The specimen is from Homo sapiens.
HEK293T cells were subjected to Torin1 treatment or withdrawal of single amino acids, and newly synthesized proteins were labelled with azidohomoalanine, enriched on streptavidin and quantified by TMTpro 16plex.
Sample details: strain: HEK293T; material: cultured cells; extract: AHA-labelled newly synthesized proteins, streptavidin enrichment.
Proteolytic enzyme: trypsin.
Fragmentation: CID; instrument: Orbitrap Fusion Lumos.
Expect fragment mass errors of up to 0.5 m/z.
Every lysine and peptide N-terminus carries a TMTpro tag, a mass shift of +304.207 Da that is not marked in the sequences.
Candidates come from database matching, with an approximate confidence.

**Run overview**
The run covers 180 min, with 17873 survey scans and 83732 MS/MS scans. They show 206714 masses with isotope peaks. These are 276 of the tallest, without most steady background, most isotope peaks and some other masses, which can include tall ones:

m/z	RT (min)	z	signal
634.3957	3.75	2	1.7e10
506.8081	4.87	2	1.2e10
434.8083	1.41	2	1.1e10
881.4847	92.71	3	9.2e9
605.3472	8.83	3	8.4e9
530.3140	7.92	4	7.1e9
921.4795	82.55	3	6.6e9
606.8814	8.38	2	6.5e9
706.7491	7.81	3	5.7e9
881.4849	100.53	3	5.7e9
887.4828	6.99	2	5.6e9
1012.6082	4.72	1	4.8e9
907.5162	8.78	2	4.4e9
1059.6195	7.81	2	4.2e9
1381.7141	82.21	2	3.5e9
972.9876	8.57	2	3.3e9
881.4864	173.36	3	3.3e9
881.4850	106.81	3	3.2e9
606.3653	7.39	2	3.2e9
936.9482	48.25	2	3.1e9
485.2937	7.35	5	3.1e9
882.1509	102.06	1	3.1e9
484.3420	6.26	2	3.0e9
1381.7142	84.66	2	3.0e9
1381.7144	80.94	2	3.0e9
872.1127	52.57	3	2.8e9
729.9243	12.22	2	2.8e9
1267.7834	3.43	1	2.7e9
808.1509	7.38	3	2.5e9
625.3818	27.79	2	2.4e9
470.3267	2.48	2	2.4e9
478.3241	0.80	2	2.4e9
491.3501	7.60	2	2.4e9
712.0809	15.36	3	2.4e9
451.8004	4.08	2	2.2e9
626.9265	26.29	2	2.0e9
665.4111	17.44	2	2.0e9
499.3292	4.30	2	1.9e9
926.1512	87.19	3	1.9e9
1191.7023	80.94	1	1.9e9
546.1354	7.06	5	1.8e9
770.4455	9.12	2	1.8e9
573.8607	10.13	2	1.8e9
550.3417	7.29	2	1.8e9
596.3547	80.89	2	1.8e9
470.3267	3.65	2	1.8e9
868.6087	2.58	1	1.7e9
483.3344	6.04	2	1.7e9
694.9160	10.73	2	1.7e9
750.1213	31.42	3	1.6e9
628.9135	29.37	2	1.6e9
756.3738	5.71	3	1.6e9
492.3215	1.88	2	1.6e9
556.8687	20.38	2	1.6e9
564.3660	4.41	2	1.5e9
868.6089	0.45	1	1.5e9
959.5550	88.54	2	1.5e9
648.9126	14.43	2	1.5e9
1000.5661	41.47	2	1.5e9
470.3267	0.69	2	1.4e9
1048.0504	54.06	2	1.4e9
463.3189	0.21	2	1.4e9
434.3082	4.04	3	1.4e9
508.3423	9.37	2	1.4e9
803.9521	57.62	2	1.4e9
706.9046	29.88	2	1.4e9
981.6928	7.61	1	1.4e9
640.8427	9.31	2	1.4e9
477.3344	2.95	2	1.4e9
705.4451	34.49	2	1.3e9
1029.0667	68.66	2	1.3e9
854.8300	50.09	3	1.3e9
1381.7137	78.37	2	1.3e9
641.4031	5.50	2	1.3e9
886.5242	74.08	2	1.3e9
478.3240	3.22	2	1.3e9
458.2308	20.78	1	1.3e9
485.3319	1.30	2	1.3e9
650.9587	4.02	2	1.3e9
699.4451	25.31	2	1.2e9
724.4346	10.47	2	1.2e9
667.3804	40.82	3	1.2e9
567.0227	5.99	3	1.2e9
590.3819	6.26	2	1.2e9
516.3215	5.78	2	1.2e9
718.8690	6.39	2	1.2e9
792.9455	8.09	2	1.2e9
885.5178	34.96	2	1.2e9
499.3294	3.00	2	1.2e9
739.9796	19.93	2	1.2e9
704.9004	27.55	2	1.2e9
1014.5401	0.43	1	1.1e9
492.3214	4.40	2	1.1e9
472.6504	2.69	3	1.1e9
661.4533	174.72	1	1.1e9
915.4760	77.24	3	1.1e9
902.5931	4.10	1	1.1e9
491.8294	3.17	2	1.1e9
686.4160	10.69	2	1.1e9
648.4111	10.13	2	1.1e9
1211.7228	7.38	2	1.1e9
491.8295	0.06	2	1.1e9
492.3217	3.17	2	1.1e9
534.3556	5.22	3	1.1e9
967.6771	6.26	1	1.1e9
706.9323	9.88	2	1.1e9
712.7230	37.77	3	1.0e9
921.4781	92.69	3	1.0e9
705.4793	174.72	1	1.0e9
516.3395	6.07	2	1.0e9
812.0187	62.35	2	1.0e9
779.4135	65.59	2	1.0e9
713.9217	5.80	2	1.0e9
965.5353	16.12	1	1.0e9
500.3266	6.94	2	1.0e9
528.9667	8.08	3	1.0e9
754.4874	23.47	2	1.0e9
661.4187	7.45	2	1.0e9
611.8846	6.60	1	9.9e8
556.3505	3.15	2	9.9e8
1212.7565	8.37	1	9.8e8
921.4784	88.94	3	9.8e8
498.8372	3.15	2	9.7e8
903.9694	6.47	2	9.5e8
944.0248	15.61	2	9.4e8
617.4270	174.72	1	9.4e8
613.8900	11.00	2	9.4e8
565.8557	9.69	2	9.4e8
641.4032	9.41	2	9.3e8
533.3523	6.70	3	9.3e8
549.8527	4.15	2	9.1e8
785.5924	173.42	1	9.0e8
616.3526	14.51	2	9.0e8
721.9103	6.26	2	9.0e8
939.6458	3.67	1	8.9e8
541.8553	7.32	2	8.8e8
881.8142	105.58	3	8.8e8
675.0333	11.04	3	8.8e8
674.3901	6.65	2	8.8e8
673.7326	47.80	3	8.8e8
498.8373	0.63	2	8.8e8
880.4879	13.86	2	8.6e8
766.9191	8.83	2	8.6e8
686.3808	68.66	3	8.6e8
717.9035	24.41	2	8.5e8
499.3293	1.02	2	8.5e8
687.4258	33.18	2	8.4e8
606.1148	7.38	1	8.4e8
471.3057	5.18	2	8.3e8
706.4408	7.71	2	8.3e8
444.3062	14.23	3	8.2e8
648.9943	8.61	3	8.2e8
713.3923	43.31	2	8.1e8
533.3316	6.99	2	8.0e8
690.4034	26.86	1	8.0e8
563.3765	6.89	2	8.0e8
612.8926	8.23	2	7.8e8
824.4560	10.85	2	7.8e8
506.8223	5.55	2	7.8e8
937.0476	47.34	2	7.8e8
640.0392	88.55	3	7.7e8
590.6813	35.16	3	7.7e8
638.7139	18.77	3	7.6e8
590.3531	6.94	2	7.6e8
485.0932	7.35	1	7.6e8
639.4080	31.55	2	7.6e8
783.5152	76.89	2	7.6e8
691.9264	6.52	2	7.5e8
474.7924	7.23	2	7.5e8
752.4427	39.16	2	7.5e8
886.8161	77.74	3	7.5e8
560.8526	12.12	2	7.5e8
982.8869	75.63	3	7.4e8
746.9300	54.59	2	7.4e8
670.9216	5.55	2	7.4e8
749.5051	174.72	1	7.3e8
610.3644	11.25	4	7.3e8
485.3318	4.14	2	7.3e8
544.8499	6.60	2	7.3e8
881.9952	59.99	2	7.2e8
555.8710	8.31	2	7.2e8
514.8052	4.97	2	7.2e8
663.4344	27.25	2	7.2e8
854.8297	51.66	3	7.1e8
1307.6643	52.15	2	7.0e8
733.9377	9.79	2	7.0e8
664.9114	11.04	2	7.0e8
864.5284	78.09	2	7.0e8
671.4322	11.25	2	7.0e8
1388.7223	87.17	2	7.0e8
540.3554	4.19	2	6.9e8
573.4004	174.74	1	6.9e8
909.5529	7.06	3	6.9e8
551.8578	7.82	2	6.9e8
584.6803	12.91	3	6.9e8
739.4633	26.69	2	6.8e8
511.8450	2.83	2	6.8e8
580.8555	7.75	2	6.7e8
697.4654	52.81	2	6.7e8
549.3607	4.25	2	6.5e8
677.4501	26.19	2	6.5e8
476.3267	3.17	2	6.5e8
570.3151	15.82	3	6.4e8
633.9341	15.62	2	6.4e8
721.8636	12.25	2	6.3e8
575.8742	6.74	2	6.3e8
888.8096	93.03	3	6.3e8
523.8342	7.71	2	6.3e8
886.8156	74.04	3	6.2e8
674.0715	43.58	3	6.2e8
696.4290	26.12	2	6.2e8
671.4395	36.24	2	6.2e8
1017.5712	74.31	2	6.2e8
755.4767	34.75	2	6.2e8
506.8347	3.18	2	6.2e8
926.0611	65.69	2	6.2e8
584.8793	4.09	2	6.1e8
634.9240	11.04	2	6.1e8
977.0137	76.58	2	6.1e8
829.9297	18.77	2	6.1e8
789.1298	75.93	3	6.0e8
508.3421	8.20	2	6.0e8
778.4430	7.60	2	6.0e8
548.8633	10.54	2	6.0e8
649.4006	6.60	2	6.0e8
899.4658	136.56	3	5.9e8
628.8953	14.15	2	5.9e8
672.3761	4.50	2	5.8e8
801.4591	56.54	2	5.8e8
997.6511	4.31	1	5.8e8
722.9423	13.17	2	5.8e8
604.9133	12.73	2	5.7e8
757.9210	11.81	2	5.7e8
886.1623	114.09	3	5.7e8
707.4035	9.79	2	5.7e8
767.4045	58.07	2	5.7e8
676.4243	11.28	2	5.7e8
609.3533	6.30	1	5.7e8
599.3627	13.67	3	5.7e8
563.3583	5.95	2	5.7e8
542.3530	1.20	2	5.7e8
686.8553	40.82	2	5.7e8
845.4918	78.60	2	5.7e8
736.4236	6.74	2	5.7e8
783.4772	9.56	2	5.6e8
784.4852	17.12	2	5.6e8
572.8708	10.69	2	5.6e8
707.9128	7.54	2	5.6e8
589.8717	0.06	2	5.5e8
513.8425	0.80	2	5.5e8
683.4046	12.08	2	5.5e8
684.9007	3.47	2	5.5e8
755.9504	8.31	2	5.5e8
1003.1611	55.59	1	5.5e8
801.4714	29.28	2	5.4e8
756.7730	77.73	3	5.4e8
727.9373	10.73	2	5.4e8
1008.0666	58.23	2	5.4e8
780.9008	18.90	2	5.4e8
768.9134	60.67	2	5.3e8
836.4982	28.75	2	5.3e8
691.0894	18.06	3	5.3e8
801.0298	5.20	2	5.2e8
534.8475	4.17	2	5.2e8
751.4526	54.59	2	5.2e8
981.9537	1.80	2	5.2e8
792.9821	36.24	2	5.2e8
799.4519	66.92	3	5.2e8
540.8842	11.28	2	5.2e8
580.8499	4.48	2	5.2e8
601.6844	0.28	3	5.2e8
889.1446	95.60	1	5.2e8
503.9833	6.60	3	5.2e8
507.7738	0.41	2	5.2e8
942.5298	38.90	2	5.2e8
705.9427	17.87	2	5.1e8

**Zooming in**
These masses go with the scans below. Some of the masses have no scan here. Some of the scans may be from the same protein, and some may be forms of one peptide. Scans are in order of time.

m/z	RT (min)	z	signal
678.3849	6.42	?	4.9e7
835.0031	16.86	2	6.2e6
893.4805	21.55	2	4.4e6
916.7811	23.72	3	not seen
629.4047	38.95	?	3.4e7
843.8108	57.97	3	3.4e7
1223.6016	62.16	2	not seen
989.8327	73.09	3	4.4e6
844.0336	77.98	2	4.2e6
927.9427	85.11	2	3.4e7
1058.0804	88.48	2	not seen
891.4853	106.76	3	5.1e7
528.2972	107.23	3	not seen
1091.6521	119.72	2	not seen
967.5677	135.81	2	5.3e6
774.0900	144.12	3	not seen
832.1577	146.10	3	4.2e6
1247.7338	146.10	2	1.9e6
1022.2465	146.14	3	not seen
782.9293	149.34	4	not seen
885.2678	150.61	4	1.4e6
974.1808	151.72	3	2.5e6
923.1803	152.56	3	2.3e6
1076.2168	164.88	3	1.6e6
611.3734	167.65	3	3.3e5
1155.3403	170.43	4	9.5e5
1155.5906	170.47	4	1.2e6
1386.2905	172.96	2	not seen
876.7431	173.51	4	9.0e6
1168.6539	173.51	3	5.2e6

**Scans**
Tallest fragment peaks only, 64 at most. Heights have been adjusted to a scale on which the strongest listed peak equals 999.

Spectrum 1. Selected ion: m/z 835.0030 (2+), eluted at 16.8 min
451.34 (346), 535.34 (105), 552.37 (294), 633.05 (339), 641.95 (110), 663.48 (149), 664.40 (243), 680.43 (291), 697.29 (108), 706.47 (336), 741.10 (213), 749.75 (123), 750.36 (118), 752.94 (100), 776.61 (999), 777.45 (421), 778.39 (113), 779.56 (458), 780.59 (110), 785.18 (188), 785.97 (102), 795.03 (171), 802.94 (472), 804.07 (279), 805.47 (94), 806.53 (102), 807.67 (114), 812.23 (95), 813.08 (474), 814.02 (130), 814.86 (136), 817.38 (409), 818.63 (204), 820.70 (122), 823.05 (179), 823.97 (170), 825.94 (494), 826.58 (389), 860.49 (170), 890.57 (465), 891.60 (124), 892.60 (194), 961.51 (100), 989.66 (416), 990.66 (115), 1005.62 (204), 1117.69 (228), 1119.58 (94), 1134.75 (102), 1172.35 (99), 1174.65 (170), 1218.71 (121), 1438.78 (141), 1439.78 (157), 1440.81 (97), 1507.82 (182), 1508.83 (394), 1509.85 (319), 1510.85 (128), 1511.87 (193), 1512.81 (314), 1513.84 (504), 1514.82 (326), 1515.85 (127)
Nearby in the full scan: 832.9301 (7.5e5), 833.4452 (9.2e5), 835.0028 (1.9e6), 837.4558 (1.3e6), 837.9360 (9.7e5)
Call: TEELIVQTK - 99%
Protein: Neurolysin, mitochondrial (NLN, Q9BYT8)
Interpreted peaks:
- 451.34: y1+
- 535.34: b2+
- 552.37: y2+
- 663.48: y3-NH3+
- 664.40: b3+
- 680.43: y3+
- 779.56: y4+
- 780.59: y4+ 13C
- 825.94: parent-H2O++
- 890.57: b5+
- 891.60: b5+ 13C
- 892.60: y5+
- 989.66: b6+
- 990.66: b6+ 13C
- 1005.62: y6+
- 1117.69: b7+
- 1134.75: y7+
- 1218.71: b8+

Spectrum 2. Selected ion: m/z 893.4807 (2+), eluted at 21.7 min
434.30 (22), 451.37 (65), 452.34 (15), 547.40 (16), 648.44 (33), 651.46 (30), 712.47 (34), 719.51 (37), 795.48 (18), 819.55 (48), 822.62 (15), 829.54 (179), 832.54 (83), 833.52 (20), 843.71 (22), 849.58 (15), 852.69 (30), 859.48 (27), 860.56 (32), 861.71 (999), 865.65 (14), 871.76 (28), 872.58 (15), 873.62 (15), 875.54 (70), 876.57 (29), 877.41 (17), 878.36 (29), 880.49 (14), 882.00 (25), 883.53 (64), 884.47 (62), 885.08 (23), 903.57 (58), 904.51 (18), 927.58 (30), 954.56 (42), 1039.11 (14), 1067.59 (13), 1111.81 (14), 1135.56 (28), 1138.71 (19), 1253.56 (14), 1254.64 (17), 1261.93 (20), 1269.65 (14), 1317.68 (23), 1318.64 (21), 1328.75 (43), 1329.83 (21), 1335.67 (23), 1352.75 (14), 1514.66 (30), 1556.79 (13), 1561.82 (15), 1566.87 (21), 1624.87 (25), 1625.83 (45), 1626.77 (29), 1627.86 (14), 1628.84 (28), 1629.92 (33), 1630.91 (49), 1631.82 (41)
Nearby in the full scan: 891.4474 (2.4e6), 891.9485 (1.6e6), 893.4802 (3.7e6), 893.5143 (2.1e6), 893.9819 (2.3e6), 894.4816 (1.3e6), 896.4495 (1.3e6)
Call: unknown

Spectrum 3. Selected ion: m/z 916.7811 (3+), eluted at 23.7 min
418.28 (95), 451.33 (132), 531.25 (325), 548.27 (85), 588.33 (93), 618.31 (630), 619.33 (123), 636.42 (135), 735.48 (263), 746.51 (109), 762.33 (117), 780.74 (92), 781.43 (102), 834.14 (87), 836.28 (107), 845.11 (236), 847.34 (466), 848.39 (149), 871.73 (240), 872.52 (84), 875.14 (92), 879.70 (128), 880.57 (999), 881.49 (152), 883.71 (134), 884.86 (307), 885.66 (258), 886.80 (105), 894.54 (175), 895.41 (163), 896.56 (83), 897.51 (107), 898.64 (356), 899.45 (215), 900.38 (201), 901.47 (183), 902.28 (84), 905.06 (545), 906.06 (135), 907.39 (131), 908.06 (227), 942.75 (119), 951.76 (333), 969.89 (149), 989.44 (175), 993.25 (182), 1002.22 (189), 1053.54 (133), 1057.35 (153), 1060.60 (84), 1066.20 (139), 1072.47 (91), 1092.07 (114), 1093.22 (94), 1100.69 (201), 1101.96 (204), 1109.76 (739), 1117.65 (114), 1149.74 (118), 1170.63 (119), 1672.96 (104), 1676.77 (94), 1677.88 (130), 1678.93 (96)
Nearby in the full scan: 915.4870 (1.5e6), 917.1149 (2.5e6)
Call: LGLGLDDESNNQQAAATQSPGDSR - 90%
Protein: Histone acetyltransferase p300 (EP300, Q09472)
Interpreted peaks:
- 418.28: b1+
- 531.25: y5+
- 588.33: b3+
- 618.31: y6+
- 619.33: y6+ 13C
- 746.51: y7+
- 780.74: b12++
- 845.11: b13++
- 847.34: y8+
- 848.39: y8+ 13C
- 880.57: b14++
- 942.75: b16-H2O++
- 951.76: b16++
- 989.44: y10+
- 993.25: b17-H2O++
- 1002.22: b17++
- 1060.60: y11+
- 1066.20: b18++
- 1109.76: b19++
- 1117.65: b8+

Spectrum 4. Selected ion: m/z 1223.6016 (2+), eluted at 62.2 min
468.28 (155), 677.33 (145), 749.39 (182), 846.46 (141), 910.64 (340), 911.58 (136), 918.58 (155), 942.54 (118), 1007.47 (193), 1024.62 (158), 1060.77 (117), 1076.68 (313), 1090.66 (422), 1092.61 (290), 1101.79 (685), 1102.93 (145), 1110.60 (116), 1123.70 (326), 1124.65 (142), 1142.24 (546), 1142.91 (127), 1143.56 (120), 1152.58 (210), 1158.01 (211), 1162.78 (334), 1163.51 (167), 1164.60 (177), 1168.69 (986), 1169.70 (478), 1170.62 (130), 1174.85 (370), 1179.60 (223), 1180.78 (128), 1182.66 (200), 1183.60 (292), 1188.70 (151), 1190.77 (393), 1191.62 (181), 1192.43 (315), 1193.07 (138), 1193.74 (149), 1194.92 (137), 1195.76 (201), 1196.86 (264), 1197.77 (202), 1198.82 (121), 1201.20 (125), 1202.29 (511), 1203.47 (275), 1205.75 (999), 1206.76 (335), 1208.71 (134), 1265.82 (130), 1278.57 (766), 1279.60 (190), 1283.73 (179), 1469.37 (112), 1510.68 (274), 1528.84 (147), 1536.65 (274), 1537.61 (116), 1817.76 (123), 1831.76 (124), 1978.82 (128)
Call: YFSSENMDGSNPALNVLQR - 90%
Protein: E3 ubiquitin-protein ligase TRIP12 (TRIP12, Q14669)
Interpreted peaks:
- 468.28: b1+
- 910.64: y8+
- 911.58: y8+ 13C
- 918.58: b5+
- 1024.62: y9+
- 1163.51: b7+
- 1168.69: y11+
- 1169.70: y11+ 13C
- 1278.57: b8+
- 1279.60: b8+ 13C
- 1283.73: y12+
- 1510.68: y14-H2O+
- 1528.84: y14+
- 1536.65: b11+
- 1537.61: b11+ 13C
- 1817.76: b14+
- 1831.76: y17+
- 1978.82: y18+

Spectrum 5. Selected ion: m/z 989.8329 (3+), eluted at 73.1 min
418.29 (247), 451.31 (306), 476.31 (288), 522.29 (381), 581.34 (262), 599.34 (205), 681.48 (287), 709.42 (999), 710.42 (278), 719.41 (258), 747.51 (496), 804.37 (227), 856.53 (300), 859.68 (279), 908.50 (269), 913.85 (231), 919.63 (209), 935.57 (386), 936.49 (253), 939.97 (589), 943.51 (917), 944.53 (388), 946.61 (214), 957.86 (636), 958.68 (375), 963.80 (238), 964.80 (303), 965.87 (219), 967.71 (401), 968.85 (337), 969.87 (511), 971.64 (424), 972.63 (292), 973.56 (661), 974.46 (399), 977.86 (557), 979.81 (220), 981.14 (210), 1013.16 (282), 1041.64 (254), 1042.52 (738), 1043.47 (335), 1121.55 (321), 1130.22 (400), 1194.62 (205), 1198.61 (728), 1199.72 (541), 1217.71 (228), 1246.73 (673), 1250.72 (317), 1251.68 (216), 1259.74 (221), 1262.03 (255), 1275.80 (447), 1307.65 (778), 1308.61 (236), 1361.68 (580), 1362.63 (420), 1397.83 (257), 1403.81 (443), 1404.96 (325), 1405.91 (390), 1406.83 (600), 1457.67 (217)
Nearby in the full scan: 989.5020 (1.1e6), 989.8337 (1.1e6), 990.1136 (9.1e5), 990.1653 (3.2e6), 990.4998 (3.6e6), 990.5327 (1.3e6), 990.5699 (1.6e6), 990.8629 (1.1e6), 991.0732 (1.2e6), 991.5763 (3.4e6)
Call: IYQPEGEEGWLYGVVSHQDSITR - 99%
Protein: Lysine-specific demethylase 3B (KDM3B, Q7LBC6)
Interpreted peaks:
- 418.29: b1+
- 476.31: y4+
- 581.34: b2+
- 681.48: y12++ or a3+
- 709.42: b3+
- 710.42: b3+ 13C
- 719.41: y6+
- 804.37: b11++
- 856.53: y7+
- 859.68: y15++
- 913.85: b13++
- 935.57: b5+
- 936.49: b5+ 13C
- 943.51: y8+
- 944.53: y8+ 13C
- 963.80: b14++
- 1013.16: b15++
- 1042.52: y9+
- 1043.47: y9+ 13C
- 1121.55: b7+
- 1130.22: y20++
- 1198.61: y11+
- 1199.72: y11+ 13C
- 1246.73: b19++
- 1250.72: b8+
- 1251.68: b8+ 13C
- 1275.80: y22++
- 1307.65: b9+
- 1308.61: b9+ 13C
- 1361.68: y12+
- 1362.63: y12+ 13C

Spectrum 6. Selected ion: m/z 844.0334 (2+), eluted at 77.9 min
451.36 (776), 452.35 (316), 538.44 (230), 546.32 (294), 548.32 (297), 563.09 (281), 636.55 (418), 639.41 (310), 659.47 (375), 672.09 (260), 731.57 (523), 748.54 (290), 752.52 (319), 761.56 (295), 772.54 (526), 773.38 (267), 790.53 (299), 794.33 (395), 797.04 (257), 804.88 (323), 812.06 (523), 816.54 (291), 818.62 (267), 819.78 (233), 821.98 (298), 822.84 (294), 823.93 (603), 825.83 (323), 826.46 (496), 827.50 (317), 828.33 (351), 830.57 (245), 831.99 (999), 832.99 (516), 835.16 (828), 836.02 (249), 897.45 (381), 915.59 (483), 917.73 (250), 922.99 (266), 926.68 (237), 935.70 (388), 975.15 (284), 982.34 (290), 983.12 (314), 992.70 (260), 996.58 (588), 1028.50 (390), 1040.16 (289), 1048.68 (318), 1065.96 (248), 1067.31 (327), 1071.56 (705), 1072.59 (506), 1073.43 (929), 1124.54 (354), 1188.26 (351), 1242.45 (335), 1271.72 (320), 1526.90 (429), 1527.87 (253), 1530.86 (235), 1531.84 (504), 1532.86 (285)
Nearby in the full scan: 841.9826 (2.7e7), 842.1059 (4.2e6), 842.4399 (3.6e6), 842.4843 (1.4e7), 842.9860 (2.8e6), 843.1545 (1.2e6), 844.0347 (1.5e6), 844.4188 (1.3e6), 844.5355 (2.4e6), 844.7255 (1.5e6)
Call: QLLLYLTSK - 99%
Protein: E3 ubiquitin-protein ligase TRIP12 (TRIP12, Q14669)
Interpreted peaks:
- 451.36: y1+
- 452.35: y1+ 13C
- 538.44: y2+
- 546.32: b2+
- 639.41: y3+
- 659.47: b3+
- 752.52: y4+
- 772.54: b4+
- 773.38: b4+ 13C
- 835.16: parent-H2O++
- 915.59: y5+
- 935.70: b5+
- 1028.50: y6+
- 1048.68: b6+

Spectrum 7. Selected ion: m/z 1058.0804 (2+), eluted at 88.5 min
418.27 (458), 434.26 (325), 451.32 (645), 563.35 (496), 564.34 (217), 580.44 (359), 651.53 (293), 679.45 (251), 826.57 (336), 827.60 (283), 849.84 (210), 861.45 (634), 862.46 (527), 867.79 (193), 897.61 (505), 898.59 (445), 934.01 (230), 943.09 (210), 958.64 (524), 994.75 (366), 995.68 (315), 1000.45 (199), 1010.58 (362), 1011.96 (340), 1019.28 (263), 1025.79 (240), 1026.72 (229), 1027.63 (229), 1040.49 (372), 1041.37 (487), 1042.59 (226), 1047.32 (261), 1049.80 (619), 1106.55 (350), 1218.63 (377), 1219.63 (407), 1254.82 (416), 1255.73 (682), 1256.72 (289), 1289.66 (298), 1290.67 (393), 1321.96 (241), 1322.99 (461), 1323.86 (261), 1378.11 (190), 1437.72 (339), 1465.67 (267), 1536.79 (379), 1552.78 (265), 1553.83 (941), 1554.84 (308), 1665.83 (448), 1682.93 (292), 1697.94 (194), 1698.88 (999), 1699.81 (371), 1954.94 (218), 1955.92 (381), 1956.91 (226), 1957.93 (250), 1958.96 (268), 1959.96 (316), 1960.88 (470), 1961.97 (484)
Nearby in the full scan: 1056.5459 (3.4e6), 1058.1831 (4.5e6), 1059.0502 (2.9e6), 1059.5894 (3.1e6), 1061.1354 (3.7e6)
Call: EEPSNPFLAFVEK - 99%
Protein: Lysine-specific demethylase 3B (KDM3B, Q7LBC6)
Interpreted peaks:
- 434.26: b1+
- 451.32: y1+
- 563.35: b2+
- 564.34: b2+ 13C
- 580.44: y2+
- 679.45: y3+
- 826.57: y4+
- 861.45: b5+
- 897.61: y5+
- 958.64: b6+
- 1010.58: y6+
- 1218.63: b8+
- 1254.82: y8+
- 1289.66: b9+
- 1552.78: y11+

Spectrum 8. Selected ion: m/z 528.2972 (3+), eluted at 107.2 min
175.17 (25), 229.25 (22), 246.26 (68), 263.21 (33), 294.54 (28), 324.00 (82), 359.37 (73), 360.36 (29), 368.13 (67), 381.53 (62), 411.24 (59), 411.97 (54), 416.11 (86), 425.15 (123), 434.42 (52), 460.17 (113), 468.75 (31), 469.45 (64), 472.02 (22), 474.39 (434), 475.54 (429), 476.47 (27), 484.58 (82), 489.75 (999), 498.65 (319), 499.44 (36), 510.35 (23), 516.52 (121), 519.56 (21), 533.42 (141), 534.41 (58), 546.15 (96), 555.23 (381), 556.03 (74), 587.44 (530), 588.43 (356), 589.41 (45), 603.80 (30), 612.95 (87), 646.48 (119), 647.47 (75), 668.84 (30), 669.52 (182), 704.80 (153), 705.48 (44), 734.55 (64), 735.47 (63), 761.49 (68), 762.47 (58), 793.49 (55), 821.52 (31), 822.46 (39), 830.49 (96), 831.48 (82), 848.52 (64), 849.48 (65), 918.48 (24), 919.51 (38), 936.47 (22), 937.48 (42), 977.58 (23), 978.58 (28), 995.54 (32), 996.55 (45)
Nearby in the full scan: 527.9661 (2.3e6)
Call: EVLDSFLDLAR at M+1 - 90% / WRSSSSHK - 5%
Protein: Neutral amino acid transporter B(0) (SLC1A5, Q15758)
Interpreted peaks for the leading candidate:
- 175.17: y1+
- 229.25: y2-NH3+
- 246.26: y2+
- 324.00: b3++
- 359.37: y3+
- 416.11: b5-H2O++
- 425.15: b5++
- 434.42: b1+
- 474.39: y4+
- 498.65: b6++
- 516.52: y9-H2O++
- 533.42: b2+
- 534.41: b2+ 13C
- 546.15: b7-H2O++
- 555.23: b7++
- 587.44: y5+
- 646.48: b3+
- 704.80: b10++
- 734.55: y6+
- 761.49: b4+
- 821.52: y7+
- 830.49: b5-H2O+
- 848.52: b5+
- 936.47: y8+
- 977.58: b6-H2O+
- 995.54: b6+

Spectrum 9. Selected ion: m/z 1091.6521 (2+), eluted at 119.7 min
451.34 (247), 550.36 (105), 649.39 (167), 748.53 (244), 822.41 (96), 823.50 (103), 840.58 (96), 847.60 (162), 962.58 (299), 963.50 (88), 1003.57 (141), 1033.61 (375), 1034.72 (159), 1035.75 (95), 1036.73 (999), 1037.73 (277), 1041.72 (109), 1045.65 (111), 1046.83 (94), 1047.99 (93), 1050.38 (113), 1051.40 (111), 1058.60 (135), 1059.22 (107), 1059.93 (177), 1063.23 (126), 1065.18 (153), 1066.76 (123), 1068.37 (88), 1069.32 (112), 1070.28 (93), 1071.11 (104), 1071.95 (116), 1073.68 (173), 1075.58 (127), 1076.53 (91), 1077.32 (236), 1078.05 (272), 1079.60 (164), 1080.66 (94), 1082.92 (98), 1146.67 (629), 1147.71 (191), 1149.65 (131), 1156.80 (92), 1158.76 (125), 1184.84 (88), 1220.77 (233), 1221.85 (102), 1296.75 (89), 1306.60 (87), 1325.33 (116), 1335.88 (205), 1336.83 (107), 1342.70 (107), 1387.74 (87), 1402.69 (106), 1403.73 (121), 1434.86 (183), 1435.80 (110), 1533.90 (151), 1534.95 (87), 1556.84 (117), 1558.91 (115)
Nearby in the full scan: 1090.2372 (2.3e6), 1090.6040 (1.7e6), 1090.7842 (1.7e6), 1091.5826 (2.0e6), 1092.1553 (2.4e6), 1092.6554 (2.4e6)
Call: SSAVVVDAIPVFLEK - 99%
Protein: E3 ubiquitin-protein ligase TRIP12 (TRIP12, Q14669)
Interpreted peaks:
- 451.34: y1+ or a2+
- 550.36: b3+
- 649.39: b4+
- 748.53: b5+
- 823.50: y4-NH3+
- 840.58: y4+
- 847.60: b6+
- 962.58: b7+
- 963.50: b7+ 13C
- 1033.61: b8+
- 1034.72: b8+ 13C
- 1036.73: y6+
- 1037.73: y6+ 13C
- 1082.92: parent-H2O++
- 1146.67: b9+
- 1147.71: b9+ 13C
- 1149.65: y7+
- 1220.77: y8+
- 1221.85: y8+ 13C
- 1335.88: y9+
- 1336.83: y9+ 13C
- 1342.70: b11+
- 1434.86: y10+
- 1435.80: y10+ 13C
- 1533.90: y11+
- 1534.95: y11+ 13C

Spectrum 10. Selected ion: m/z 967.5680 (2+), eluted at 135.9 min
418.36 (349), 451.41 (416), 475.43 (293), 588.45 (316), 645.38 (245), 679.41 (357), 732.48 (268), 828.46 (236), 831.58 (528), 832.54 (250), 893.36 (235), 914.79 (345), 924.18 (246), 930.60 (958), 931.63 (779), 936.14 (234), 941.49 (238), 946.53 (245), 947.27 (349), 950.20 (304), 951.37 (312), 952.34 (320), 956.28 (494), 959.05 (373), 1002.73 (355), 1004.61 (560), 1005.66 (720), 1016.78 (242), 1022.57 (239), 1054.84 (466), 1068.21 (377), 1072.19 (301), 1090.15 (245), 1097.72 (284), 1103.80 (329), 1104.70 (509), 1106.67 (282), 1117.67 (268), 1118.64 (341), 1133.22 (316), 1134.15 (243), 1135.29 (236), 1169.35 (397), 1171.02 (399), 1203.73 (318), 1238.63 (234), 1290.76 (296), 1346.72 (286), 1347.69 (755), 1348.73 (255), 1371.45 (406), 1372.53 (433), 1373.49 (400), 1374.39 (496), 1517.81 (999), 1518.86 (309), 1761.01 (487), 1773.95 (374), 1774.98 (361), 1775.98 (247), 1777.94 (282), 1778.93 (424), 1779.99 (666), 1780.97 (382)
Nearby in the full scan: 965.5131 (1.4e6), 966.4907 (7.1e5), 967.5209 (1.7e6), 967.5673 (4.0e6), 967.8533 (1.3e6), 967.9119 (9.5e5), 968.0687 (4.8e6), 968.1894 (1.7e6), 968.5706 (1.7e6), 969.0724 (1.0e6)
Call: LGLGSVVPVEYLLDR - 99%
Protein: Lysine-specific demethylase 3B (KDM3B, Q7LBC6)
Interpreted peaks:
- 418.36: b1+
- 475.43: b2+
- 588.45: b3+
- 645.38: b4+
- 679.41: y5+
- 732.48: b5+
- 831.58: b6+
- 832.54: b6+ 13C
- 930.60: b7+
- 1004.61: y8+
- 1103.80: y9+
- 1346.72: y12+

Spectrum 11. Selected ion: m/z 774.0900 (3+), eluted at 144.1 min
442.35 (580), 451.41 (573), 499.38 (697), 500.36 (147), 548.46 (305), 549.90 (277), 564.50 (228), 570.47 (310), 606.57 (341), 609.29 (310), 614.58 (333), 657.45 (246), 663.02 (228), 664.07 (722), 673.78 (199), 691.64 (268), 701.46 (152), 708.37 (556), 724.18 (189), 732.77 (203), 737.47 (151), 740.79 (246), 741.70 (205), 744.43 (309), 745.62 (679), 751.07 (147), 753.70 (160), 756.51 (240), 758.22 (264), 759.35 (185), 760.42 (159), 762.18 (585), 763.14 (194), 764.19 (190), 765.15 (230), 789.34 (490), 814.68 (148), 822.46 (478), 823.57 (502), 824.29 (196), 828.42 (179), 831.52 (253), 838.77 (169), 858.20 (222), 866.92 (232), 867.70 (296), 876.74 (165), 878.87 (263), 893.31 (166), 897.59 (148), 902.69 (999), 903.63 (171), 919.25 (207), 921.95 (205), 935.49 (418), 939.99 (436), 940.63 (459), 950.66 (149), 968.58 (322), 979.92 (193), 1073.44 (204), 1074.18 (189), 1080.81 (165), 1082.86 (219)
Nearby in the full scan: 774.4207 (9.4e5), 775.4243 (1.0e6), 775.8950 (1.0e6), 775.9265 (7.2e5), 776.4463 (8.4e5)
Call: TLFGVLYEVYSSSAGPAVR - 99%
Protein: E3 ubiquitin-protein ligase TRIP12 (TRIP12, Q14669)
Interpreted peaks:
- 442.35: y4+
- 499.38: y5+
- 500.36: y5+ 13C
- 570.47: y6+
- 657.45: y7+
- 664.07: b9++
- 744.43: y8+
- 745.62: b10++
- 789.34: b11++
- 822.46: b5+
- 823.57: b12-H2O++
- 831.52: y9+
- 902.69: b14-H2O++
- 935.49: b6+
- 939.99: b15++

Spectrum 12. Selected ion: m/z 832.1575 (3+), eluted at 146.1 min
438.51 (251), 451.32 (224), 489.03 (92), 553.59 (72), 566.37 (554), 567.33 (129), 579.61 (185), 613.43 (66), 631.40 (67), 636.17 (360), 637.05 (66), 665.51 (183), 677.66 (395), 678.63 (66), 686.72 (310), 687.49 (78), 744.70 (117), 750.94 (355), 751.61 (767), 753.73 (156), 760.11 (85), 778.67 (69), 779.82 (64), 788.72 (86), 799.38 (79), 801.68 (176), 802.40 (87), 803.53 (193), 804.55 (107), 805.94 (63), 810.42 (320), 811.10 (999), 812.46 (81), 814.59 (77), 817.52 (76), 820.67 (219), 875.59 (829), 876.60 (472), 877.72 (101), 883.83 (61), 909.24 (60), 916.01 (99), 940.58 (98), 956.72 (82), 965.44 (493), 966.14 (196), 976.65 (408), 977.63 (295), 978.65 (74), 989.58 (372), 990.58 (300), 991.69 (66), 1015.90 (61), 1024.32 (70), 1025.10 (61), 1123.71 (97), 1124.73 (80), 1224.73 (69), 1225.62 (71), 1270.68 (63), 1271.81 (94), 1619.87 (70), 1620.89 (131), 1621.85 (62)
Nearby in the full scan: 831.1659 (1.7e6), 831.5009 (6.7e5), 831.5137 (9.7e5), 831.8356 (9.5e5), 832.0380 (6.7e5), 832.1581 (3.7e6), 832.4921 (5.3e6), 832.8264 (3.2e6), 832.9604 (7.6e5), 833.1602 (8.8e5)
Call: VSIAQWPALTFTPLVDK - 99%
Protein: Lysine-specific demethylase 3B (KDM3B, Q7LBC6)
Interpreted peaks:
- 438.51: y5++
- 451.32: y1+
- 489.03: y6++
- 566.37: y2+
- 567.33: y2+ 13C
- 579.61: b8++
- 636.17: b9++
- 665.51: y3+
- 677.66: b10-H2O++
- 686.72: b10++
- 744.70: y11-H2O++
- 750.94: b11-H2O++
- 753.73: y11++
- 760.11: b11++
- 778.67: y4+
- 801.68: b12-H2O++
- 803.53: b5+
- 804.55: b5+ 13C
- 810.42: b12++
- 875.59: y5+
- 876.60: y5+ 13C
- 916.01: b14++
- 965.44: b15++
- 976.65: y6+
- 977.63: y6+ 13C
- 989.58: b6+
- 990.58: b6+ 13C
- 1123.71: y7+
- 1124.73: y7+ 13C
- 1224.73: y8+
- 1270.68: b9+
- 1619.87: b12+

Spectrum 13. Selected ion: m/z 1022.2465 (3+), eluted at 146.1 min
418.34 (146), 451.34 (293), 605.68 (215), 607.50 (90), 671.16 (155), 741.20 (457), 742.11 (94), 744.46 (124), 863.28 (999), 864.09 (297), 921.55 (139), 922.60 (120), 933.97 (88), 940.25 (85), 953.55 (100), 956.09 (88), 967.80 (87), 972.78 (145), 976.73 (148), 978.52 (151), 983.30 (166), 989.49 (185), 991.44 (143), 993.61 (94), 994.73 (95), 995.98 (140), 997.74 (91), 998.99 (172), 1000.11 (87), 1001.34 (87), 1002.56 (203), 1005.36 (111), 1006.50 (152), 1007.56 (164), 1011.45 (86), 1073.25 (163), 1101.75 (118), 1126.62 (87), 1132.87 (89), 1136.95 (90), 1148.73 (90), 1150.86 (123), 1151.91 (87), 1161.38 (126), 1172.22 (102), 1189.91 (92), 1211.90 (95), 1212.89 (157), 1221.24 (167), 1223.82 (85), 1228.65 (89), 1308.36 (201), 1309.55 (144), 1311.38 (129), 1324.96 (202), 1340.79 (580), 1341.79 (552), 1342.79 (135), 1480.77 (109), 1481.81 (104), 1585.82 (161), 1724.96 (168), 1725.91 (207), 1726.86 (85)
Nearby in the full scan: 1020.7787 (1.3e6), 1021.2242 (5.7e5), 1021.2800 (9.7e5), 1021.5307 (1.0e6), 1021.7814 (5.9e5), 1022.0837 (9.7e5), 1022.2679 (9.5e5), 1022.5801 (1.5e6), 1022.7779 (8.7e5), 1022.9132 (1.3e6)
Call: LPQTPLDTGIPFPPVFSTSSAGVK - 90%
Protein: Lysine-specific demethylase 3B (KDM3B, Q7LBC6)
Interpreted peaks:
- 418.34: b1+
- 451.34: y1+
- 607.50: y3+
- 741.20: y12++
- 744.46: b4+
- 863.28: y14++
- 953.55: y7+
- 998.99: y17++
- 1150.86: b19++
- 1161.38: y20++
- 1211.90: y21++
- 1340.79: b10+
- 1341.79: b10+ 13C
- 1480.77: y12+
- 1481.81: y12+ 13C
- 1724.96: y14+
- 1725.91: y14+ 13C

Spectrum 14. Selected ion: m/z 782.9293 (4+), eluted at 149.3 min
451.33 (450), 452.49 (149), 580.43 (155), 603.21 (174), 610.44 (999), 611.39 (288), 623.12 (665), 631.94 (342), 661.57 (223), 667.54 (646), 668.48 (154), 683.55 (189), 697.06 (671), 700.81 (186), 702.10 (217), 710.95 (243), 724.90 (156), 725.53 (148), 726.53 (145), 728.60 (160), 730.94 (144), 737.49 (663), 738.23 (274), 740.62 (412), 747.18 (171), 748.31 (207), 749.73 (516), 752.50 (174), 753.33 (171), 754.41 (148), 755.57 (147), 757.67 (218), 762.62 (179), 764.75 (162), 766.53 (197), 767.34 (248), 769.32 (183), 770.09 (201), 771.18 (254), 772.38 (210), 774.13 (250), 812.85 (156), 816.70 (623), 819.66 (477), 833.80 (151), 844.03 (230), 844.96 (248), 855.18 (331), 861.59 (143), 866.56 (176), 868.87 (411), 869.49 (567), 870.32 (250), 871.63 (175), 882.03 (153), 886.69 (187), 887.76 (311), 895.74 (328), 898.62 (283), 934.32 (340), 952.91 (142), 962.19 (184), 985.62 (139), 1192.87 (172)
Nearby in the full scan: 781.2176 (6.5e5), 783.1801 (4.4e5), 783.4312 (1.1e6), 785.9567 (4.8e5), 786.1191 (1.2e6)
Call: LLLLFADTAASASASAPAAAAASGDPGPALR - 90%
Protein: Lysine-specific demethylase 3B (KDM3B, Q7LBC6)
Interpreted peaks:
- 610.44: y6+
- 611.39: y6+ 13C
- 661.57: y15++
- 697.06: y16++
- 725.53: y7+
- 740.62: y17++
- 757.67: b4+
- 819.66: y19++
- 855.18: y20++
- 868.87: b15++
- 869.49: y9+
- 870.32: y9+ 13C
- 886.69: b5-H2O+
- 895.74: b16-H2O++
- 898.62: y21++
- 934.32: y22++

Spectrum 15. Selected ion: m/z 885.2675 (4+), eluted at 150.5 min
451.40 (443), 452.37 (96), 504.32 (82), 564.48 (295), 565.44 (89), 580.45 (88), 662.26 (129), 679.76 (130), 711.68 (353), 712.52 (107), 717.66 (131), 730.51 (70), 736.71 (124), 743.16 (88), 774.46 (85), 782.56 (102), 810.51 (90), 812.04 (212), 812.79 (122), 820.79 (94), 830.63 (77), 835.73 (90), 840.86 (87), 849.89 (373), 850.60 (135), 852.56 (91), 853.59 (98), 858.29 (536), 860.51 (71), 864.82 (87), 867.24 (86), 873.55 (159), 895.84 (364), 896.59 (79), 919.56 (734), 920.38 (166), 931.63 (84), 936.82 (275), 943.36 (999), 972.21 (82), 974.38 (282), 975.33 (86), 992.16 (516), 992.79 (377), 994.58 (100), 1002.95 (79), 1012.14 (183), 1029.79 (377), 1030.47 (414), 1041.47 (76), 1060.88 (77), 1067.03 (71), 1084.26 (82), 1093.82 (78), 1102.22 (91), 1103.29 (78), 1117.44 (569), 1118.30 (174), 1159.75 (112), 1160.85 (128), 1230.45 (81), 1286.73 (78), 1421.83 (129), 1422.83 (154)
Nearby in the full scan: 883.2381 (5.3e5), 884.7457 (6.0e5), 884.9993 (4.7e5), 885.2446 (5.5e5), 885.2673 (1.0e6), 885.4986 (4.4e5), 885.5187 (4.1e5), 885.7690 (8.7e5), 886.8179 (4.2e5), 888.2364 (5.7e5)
Call: SPSSPLQQQQVLSILHANPQLLAAFIK at M+1 - 60% / SPSSPLQQQQ(deam)VLSILHANPQLLAAFIK - 5% / SPSSPLQQQQVLSILHAN(deam)PQLLAAFIK - 5% / SPSSPLQQQ(deam)QVLSILHANPQLLAAFIK - 5% / something else - 25%
Protein: Histone acetyltransferase p300 (EP300, Q09472), if the peptide is right
Interpreted peaks for the leading candidate:
- 451.40: y1+
- 452.37: y1+ 13C
- 564.48: y2+
- 565.44: y2+ 13C
- 711.68: y3+
- 712.52: y3+ 13C
- 782.56: y4+
- 853.59: y5+
- 873.55: b6+
- 1117.44: b18++

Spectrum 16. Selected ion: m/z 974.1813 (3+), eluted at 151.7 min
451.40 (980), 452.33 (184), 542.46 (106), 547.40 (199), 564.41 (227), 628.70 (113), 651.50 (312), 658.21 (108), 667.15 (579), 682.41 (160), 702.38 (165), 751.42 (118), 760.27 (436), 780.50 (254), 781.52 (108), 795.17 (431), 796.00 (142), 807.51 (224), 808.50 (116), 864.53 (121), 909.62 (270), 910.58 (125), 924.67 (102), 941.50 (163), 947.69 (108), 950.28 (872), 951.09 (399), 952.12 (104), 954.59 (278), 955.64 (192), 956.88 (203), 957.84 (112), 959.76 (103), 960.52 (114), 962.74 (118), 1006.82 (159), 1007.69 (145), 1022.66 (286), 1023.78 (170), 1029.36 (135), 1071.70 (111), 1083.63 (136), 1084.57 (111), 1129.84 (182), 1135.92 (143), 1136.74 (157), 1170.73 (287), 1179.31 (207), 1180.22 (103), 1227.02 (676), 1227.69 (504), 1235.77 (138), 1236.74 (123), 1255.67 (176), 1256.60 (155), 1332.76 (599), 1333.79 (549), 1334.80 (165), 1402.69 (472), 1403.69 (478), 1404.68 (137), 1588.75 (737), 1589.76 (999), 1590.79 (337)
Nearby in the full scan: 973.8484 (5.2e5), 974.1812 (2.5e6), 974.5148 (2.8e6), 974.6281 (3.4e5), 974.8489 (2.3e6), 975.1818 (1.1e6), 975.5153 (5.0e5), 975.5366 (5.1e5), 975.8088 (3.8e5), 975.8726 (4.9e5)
Call: ELPYFEGDFWPNVLEESIK - 99%
Protein: Histone acetyltransferase p300 (EP300, Q09472) (or a close relative)
Interpreted peaks:
- 451.40: y1+
- 452.33: y1+ 13C
- 547.40: b2+
- 564.41: y2+
- 651.50: y3+
- 667.15: y9++
- 760.27: y10++
- 780.50: y4+
- 781.52: y4+ 13C
- 795.17: b10++
- 807.51: b4+
- 808.50: b4+ 13C
- 909.62: y5+
- 910.58: y5+ 13C
- 950.28: b13++
- 954.59: b5+
- 955.64: b5+ 13C
- 1006.82: b14++
- 1022.66: y6+
- 1023.78: y6+ 13C
- 1083.63: b6+
- 1084.57: b6+ 13C
- 1135.92: b16++
- 1179.31: b17++
- 1227.69: a8+
- 1235.77: y8+
- 1236.74: y8+ 13C
- 1255.67: b8+
- 1256.60: b8+ 13C
- 1332.76: y9+
- 1333.79: y9+ 13C
- 1402.69: b9+
- 1403.69: b9+ 13C
- 1588.75: b10+

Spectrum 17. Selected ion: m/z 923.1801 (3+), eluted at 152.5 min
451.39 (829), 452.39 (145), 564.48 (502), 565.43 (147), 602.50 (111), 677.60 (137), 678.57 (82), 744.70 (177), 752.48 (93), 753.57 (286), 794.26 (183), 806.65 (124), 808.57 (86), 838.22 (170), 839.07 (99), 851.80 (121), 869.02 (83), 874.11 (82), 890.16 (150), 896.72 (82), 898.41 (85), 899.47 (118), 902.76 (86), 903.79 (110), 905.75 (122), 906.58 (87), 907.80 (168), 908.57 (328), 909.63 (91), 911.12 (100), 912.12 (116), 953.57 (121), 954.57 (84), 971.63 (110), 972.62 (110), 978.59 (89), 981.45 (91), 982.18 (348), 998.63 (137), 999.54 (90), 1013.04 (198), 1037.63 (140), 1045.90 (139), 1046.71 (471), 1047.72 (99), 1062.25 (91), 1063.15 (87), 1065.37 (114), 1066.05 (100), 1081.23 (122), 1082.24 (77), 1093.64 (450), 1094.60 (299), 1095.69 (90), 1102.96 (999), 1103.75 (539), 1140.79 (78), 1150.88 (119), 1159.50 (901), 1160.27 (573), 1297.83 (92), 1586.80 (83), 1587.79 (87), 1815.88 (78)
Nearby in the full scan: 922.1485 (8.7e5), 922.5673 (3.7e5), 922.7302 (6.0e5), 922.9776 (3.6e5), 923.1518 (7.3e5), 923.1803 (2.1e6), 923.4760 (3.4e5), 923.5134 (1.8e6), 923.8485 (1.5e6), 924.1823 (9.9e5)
Call: ALLSSSDDPPAEVDIFELLK - 90%
Protein: TBC1 domain family member 9B (TBC1D9B, Q66K14)
Interpreted peaks:
- 451.39: y1+
- 452.39: y1+ 13C
- 564.48: y2+
- 565.43: y2+ 13C
- 602.50: b3+
- 677.60: y3+
- 744.70: b12++
- 794.26: b13++
- 806.65: y4+
- 838.22: y12++
- 851.80: b14++
- 978.59: b7+
- 981.45: b16++
- 1093.64: b8+
- 1094.60: b8+ 13C
- 1102.96: b18++
- 1159.50: b19++
- 1586.80: b13+
- 1587.79: b13+ 13C

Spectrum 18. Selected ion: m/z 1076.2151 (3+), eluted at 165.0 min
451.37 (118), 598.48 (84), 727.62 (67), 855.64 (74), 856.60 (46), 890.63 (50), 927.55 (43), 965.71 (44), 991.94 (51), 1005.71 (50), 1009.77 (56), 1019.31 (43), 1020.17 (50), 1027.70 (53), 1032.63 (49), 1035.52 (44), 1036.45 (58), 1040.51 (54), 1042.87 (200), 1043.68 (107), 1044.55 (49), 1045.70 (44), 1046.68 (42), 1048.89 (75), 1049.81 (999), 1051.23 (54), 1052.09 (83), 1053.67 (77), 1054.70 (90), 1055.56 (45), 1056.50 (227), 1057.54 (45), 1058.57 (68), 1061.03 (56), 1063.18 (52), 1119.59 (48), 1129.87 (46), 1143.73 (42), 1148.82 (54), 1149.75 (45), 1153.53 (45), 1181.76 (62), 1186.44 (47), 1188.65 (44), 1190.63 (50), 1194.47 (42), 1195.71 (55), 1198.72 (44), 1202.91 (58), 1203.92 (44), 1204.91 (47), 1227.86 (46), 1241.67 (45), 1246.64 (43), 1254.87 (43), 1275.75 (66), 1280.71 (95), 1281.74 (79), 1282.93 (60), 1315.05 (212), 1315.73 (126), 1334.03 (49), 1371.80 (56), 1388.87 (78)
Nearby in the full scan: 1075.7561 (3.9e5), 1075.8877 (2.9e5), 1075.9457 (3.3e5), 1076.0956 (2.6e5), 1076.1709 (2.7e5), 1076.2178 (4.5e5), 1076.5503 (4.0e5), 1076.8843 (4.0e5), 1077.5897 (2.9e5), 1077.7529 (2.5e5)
Call: FIDPIYQVWEDMSAEELQEFK at M+1 - 60% / FIDPIYQVWEDMSAEELQ(deam)EFK - 20% / FIDPIYQ(deam)VWEDMSAEELQEFK - 10%
Protein: RNA polymerase I-specific transcription initiation factor RRN3 (RRN3, Q9NYV6)
Interpreted peaks for the leading candidate:
- 451.37: y1+
- 598.48: y2+
- 727.62: y3+
- 855.64: y4+
- 856.60: y4+ 13C
- 890.63: b5+
- 1053.67: b6+
- 1056.50: b15-H2O++ or b15-NH3++
- 1181.76: b7+
- 1280.71: b8+ or y8-NH3+
- 1315.05: b19++

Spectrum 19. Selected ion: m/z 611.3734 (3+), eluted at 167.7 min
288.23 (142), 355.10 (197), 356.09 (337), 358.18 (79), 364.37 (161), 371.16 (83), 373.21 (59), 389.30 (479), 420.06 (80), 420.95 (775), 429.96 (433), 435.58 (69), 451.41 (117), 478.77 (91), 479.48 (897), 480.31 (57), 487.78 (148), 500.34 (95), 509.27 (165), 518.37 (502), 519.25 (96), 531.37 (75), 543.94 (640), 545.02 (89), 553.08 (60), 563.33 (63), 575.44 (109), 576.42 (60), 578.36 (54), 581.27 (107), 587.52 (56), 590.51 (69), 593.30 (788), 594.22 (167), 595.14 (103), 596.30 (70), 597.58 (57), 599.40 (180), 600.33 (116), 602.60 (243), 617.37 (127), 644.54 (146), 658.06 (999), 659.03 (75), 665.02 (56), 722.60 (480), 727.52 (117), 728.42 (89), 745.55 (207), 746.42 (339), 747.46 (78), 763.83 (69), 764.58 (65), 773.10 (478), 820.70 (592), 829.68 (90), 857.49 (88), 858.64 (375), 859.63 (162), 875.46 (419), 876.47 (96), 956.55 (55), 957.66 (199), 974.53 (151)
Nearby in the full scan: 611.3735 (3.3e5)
Call: ILITIVEEVETLR - 99%
Protein: Plectin (PLEC, Q15149)
Interpreted peaks:
- 288.23: y2+
- 389.30: y3+
- 479.48: b6++
- 487.78: y8++
- 500.34: y4-H2O+
- 518.37: y4+
- 519.25: y4+ 13C
- 531.37: b2+
- 543.94: b7++
- 599.40: y5-H2O+ or b8-H2O++
- 617.37: y5+
- 644.54: b3+
- 658.06: b9++
- 722.60: b10++
- 727.52: b4-H2O+
- 745.55: b4+
- 746.42: y6+
- 747.46: y6+ 13C
- 773.10: b11++
- 820.70: b12-H2O++
- 829.68: b12++
- 857.49: y7-H2O+
- 858.64: b5+
- 859.63: b5+ 13C
- 875.46: y7+
- 876.47: y7+ 13C
- 956.55: y8-H2O+
- 957.66: b6+
- 974.53: y8+

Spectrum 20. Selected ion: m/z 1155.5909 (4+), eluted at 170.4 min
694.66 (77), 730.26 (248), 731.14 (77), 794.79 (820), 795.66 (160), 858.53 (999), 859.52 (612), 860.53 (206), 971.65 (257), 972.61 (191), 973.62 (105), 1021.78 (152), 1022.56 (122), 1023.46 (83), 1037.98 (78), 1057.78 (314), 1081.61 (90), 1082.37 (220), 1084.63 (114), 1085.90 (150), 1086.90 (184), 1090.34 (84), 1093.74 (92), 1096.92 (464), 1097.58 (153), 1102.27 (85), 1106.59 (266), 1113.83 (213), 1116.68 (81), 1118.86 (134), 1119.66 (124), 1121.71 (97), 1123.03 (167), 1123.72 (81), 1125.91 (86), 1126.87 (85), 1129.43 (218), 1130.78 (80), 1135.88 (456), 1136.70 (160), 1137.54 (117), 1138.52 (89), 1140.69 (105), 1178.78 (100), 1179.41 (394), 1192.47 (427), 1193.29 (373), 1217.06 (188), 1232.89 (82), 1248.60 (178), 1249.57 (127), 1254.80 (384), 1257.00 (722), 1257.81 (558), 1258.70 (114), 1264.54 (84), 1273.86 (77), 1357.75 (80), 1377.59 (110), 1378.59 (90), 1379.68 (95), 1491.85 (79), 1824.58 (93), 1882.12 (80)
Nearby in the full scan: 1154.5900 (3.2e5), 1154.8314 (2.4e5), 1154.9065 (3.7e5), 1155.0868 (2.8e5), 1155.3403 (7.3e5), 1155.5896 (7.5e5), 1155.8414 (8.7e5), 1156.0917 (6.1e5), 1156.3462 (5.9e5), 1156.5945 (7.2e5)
Call: M(ox)RPLDIVELAEPEEVEVLEPEEDFEQFLLPVINEMR at M+2 - 80% / M(ox)RPLDIVELAEPEEVEVLEPEEDFEQFLLPVIN(deam)EMR at M+1 - 10% / something else - 10%
Protein: MORF4 family-associated protein 1 (MRFAP1, Q9Y605)
Interpreted peaks for the leading candidate:
- 694.66: b9++
- 730.26: b10++
- 794.79: b11++
- 858.53: y7+
- 859.52: y7+ 13C
- 971.65: y8+
- 972.61: y8+ 13C
- 1021.78: b15++
- 1084.63: y9+
- 1135.88: b17++
- 1192.47: b18++
- 1257.00: b19++
- 1491.85: b23++

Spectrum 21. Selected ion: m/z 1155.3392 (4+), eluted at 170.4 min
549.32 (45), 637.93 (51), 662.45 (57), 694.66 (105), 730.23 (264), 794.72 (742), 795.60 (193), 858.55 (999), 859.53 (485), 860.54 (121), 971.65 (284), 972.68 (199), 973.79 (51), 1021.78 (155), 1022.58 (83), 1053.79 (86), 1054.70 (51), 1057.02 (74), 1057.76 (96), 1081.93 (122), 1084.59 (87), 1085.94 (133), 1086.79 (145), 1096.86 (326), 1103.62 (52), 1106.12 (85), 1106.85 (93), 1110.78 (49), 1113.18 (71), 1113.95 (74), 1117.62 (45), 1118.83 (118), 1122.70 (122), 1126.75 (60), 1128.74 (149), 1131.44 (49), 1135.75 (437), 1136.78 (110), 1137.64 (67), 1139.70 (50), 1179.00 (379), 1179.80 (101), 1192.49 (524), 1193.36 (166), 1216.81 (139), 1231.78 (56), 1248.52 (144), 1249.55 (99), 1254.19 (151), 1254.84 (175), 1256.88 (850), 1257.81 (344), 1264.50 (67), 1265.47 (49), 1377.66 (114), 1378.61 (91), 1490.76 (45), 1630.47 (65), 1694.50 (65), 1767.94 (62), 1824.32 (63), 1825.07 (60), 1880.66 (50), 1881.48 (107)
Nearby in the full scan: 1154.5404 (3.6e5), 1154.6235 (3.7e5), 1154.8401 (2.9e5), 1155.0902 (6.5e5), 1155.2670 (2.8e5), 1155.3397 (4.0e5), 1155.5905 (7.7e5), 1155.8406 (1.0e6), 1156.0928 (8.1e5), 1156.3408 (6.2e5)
Call: M(ox)RPLDIVELAEPEEVEVLEPEEDFEQFLLPVINEMR at M+1 - 75% / M(ox)RPLDIVELAEPEEVEVLEPEEDFEQ(deam)FLLPVINEMR - 10%
Protein: MORF4 family-associated protein 1 (MRFAP1, Q9Y605)
Interpreted peaks for the leading candidate:
- 549.32: y4+
- 637.93: b8++
- 662.45: y5+
- 694.66: b9++
- 730.23: b10++
- 794.72: b11++
- 858.55: y7+
- 859.53: y7+ 13C
- 971.65: y8+
- 972.68: y8+ 13C
- 1021.78: b15++
- 1053.79: y17++
- 1084.59: y9+
- 1085.94: b16++
- 1128.74: b7-NH3+
- 1135.75: b17++
- 1192.49: b18++
- 1231.78: y10+
- 1256.88: b19++
- 1880.66: b29++

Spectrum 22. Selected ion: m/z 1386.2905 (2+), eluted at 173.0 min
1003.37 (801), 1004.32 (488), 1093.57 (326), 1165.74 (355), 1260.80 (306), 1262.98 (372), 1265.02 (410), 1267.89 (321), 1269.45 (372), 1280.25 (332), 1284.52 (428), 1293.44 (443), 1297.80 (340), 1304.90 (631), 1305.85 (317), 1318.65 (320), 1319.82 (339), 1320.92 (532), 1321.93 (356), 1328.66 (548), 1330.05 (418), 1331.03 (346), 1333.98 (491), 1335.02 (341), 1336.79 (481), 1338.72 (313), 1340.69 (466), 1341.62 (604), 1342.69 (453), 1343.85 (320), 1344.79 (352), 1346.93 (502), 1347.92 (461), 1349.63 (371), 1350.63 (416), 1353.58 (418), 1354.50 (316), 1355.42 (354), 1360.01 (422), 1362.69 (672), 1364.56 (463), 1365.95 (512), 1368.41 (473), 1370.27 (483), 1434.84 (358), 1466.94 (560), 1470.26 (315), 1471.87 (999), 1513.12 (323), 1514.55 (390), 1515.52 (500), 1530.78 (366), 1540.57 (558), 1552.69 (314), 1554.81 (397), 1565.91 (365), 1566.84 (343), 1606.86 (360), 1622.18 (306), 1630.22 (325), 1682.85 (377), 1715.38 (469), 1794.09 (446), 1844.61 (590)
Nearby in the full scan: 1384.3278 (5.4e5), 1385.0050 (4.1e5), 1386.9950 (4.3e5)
Call: SAAILEYLTAEVLELAGNASK - 55% / something else - 45%
Protein: Histone H2A.Z (H2AZ1, P0C0S5) (or a close relative), if the peptide is right
Interpreted peaks:
- 1093.57: y8+
- 1165.74: b8+
- 1434.84: y11+
- 1466.94: b11+
- 1565.91: b12+
- 1566.84: b12+ 13C
- 1606.86: y13+

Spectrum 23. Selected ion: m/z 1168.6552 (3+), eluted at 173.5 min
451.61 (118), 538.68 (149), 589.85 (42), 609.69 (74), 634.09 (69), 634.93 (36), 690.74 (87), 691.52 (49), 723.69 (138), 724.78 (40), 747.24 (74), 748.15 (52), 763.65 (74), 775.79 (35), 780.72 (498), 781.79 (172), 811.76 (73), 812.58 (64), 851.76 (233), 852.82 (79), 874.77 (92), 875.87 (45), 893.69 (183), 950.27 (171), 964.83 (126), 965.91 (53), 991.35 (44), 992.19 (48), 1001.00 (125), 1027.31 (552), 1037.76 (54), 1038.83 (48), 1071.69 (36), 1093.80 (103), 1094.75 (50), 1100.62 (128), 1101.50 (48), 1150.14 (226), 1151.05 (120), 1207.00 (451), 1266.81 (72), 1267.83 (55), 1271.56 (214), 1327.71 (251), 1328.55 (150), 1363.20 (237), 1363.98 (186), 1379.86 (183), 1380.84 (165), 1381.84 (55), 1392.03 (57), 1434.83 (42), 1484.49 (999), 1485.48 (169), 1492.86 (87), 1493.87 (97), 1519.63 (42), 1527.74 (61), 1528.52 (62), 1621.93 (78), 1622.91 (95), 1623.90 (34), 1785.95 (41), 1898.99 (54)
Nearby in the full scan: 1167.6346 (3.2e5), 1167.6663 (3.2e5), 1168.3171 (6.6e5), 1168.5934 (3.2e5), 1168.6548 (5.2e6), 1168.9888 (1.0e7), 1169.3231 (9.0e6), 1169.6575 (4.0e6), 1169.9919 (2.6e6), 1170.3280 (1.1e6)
Call: VGATAAVYSAAILEYLTAEVLELAGNASK - 99%
Protein: Histone H2A.Z (H2AZ1, P0C0S5) (or a close relative)
Interpreted peaks:
- 451.61: y1+
- 538.68: y2+
- 609.69: y3+
- 634.09: b11++
- 690.74: b12++
- 723.69: y4+
- 724.78: y4+ 13C
- 763.65: y5-NH3+
- 775.79: b6+
- 780.72: y5+
- 781.79: y5+ 13C
- 811.76: b14++
- 851.76: y6+
- 852.82: y6+ 13C
- 874.77: b7+
- 875.87: b7+ 13C
- 964.83: y7+
- 965.91: y7+ 13C
- 991.35: b17-H2O++
- 1037.76: b8+
- 1093.80: y8+
- 1094.75: y8+ 13C
- 1207.00: y9+
- 1266.81: b11+
- 1267.83: b11+ 13C
- 1327.71: b23++
- 1363.20: b24++
- 1527.74: b28++

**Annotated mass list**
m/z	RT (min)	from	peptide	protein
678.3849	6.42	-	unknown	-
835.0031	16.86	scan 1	TEELIVQTK	NLN
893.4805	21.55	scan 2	unknown	-
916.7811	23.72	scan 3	LGLGLDDESNNQQAAATQSPGDSR	EP300
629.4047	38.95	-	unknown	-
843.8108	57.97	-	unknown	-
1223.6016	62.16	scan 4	YFSSENMDGSNPALNVLQR	TRIP12
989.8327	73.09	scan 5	IYQPEGEEGWLYGVVSHQDSITR	KDM3B
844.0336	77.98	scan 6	QLLLYLTSK	TRIP12
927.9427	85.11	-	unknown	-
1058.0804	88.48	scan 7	EEPSNPFLAFVEK	KDM3B
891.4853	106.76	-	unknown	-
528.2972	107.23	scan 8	EVLDSFLDLAR at M+1	SLC1A5
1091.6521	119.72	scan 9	SSAVVVDAIPVFLEK	TRIP12
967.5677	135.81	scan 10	LGLGSVVPVEYLLDR	KDM3B
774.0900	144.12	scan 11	TLFGVLYEVYSSSAGPAVR	TRIP12
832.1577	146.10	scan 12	VSIAQWPALTFTPLVDK	KDM3B
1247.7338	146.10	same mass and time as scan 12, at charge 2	VSIAQWPALTFTPLVDK	KDM3B
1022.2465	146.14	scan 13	LPQTPLDTGIPFPPVFSTSSAGVK	KDM3B
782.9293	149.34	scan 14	LLLLFADTAASASASAPAAAAASGDPGPALR	KDM3B
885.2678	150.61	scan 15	SPSSPLQQQQVLSILHANPQLLAAFIK at M+1 (uncertain)	EP300, if the peptide is right
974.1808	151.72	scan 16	ELPYFEGDFWPNVLEESIK	EP300 (or a close relative)
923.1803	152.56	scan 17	ALLSSSDDPPAEVDIFELLK	TBC1D9B
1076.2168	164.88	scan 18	FIDPIYQVWEDMSAEELQEFK at M+1 (uncertain)	RRN3
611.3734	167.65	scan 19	ILITIVEEVETLR	PLEC
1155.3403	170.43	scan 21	M(ox)RPLDIVELAEPEEVEVLEPEEDFEQFLLPVINEMR at M+1 (uncertain)	MRFAP1
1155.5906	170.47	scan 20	M(ox)RPLDIVELAEPEEVEVLEPEEDFEQFLLPVINEMR at M+2 (uncertain)	MRFAP1
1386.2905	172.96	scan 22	SAAILEYLTAEVLELAGNASK (uncertain)	H2AZ1 (or a close relative), if the peptide is right
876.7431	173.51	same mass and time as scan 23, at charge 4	VGATAAVYSAAILEYLTAEVLELAGNASK	H2AZ1 (or a close relative)
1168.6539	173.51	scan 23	VGATAAVYSAAILEYLTAEVLELAGNASK	H2AZ1 (or a close relative)

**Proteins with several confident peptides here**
- Scans 3 and 16: 2 peptides of Histone acetyltransferase p300 (EP300, Q09472). These scans cover residues 1500-1518 and 1708-1731 of its 2414 residues. 1 of the peptides could also come from a close relative. Scan 15 may belong here too.
- Scans 4, 6, 9 and 11: 4 peptides of E3 ubiquitin-protein ligase TRIP12 (TRIP12, Q14669). These scans cover residues 515-529, 837-855, 1104-1122 and 1166-1174 of its 1992 residues.
- Scans 5, 7, 10, 12, 13 and 14: 6 peptides of Lysine-specific demethylase 3B (KDM3B, Q7LBC6). These scans cover residues 13-43, 112-143, 205-227, 631-643 and 1304-1327 of its 1761 residues.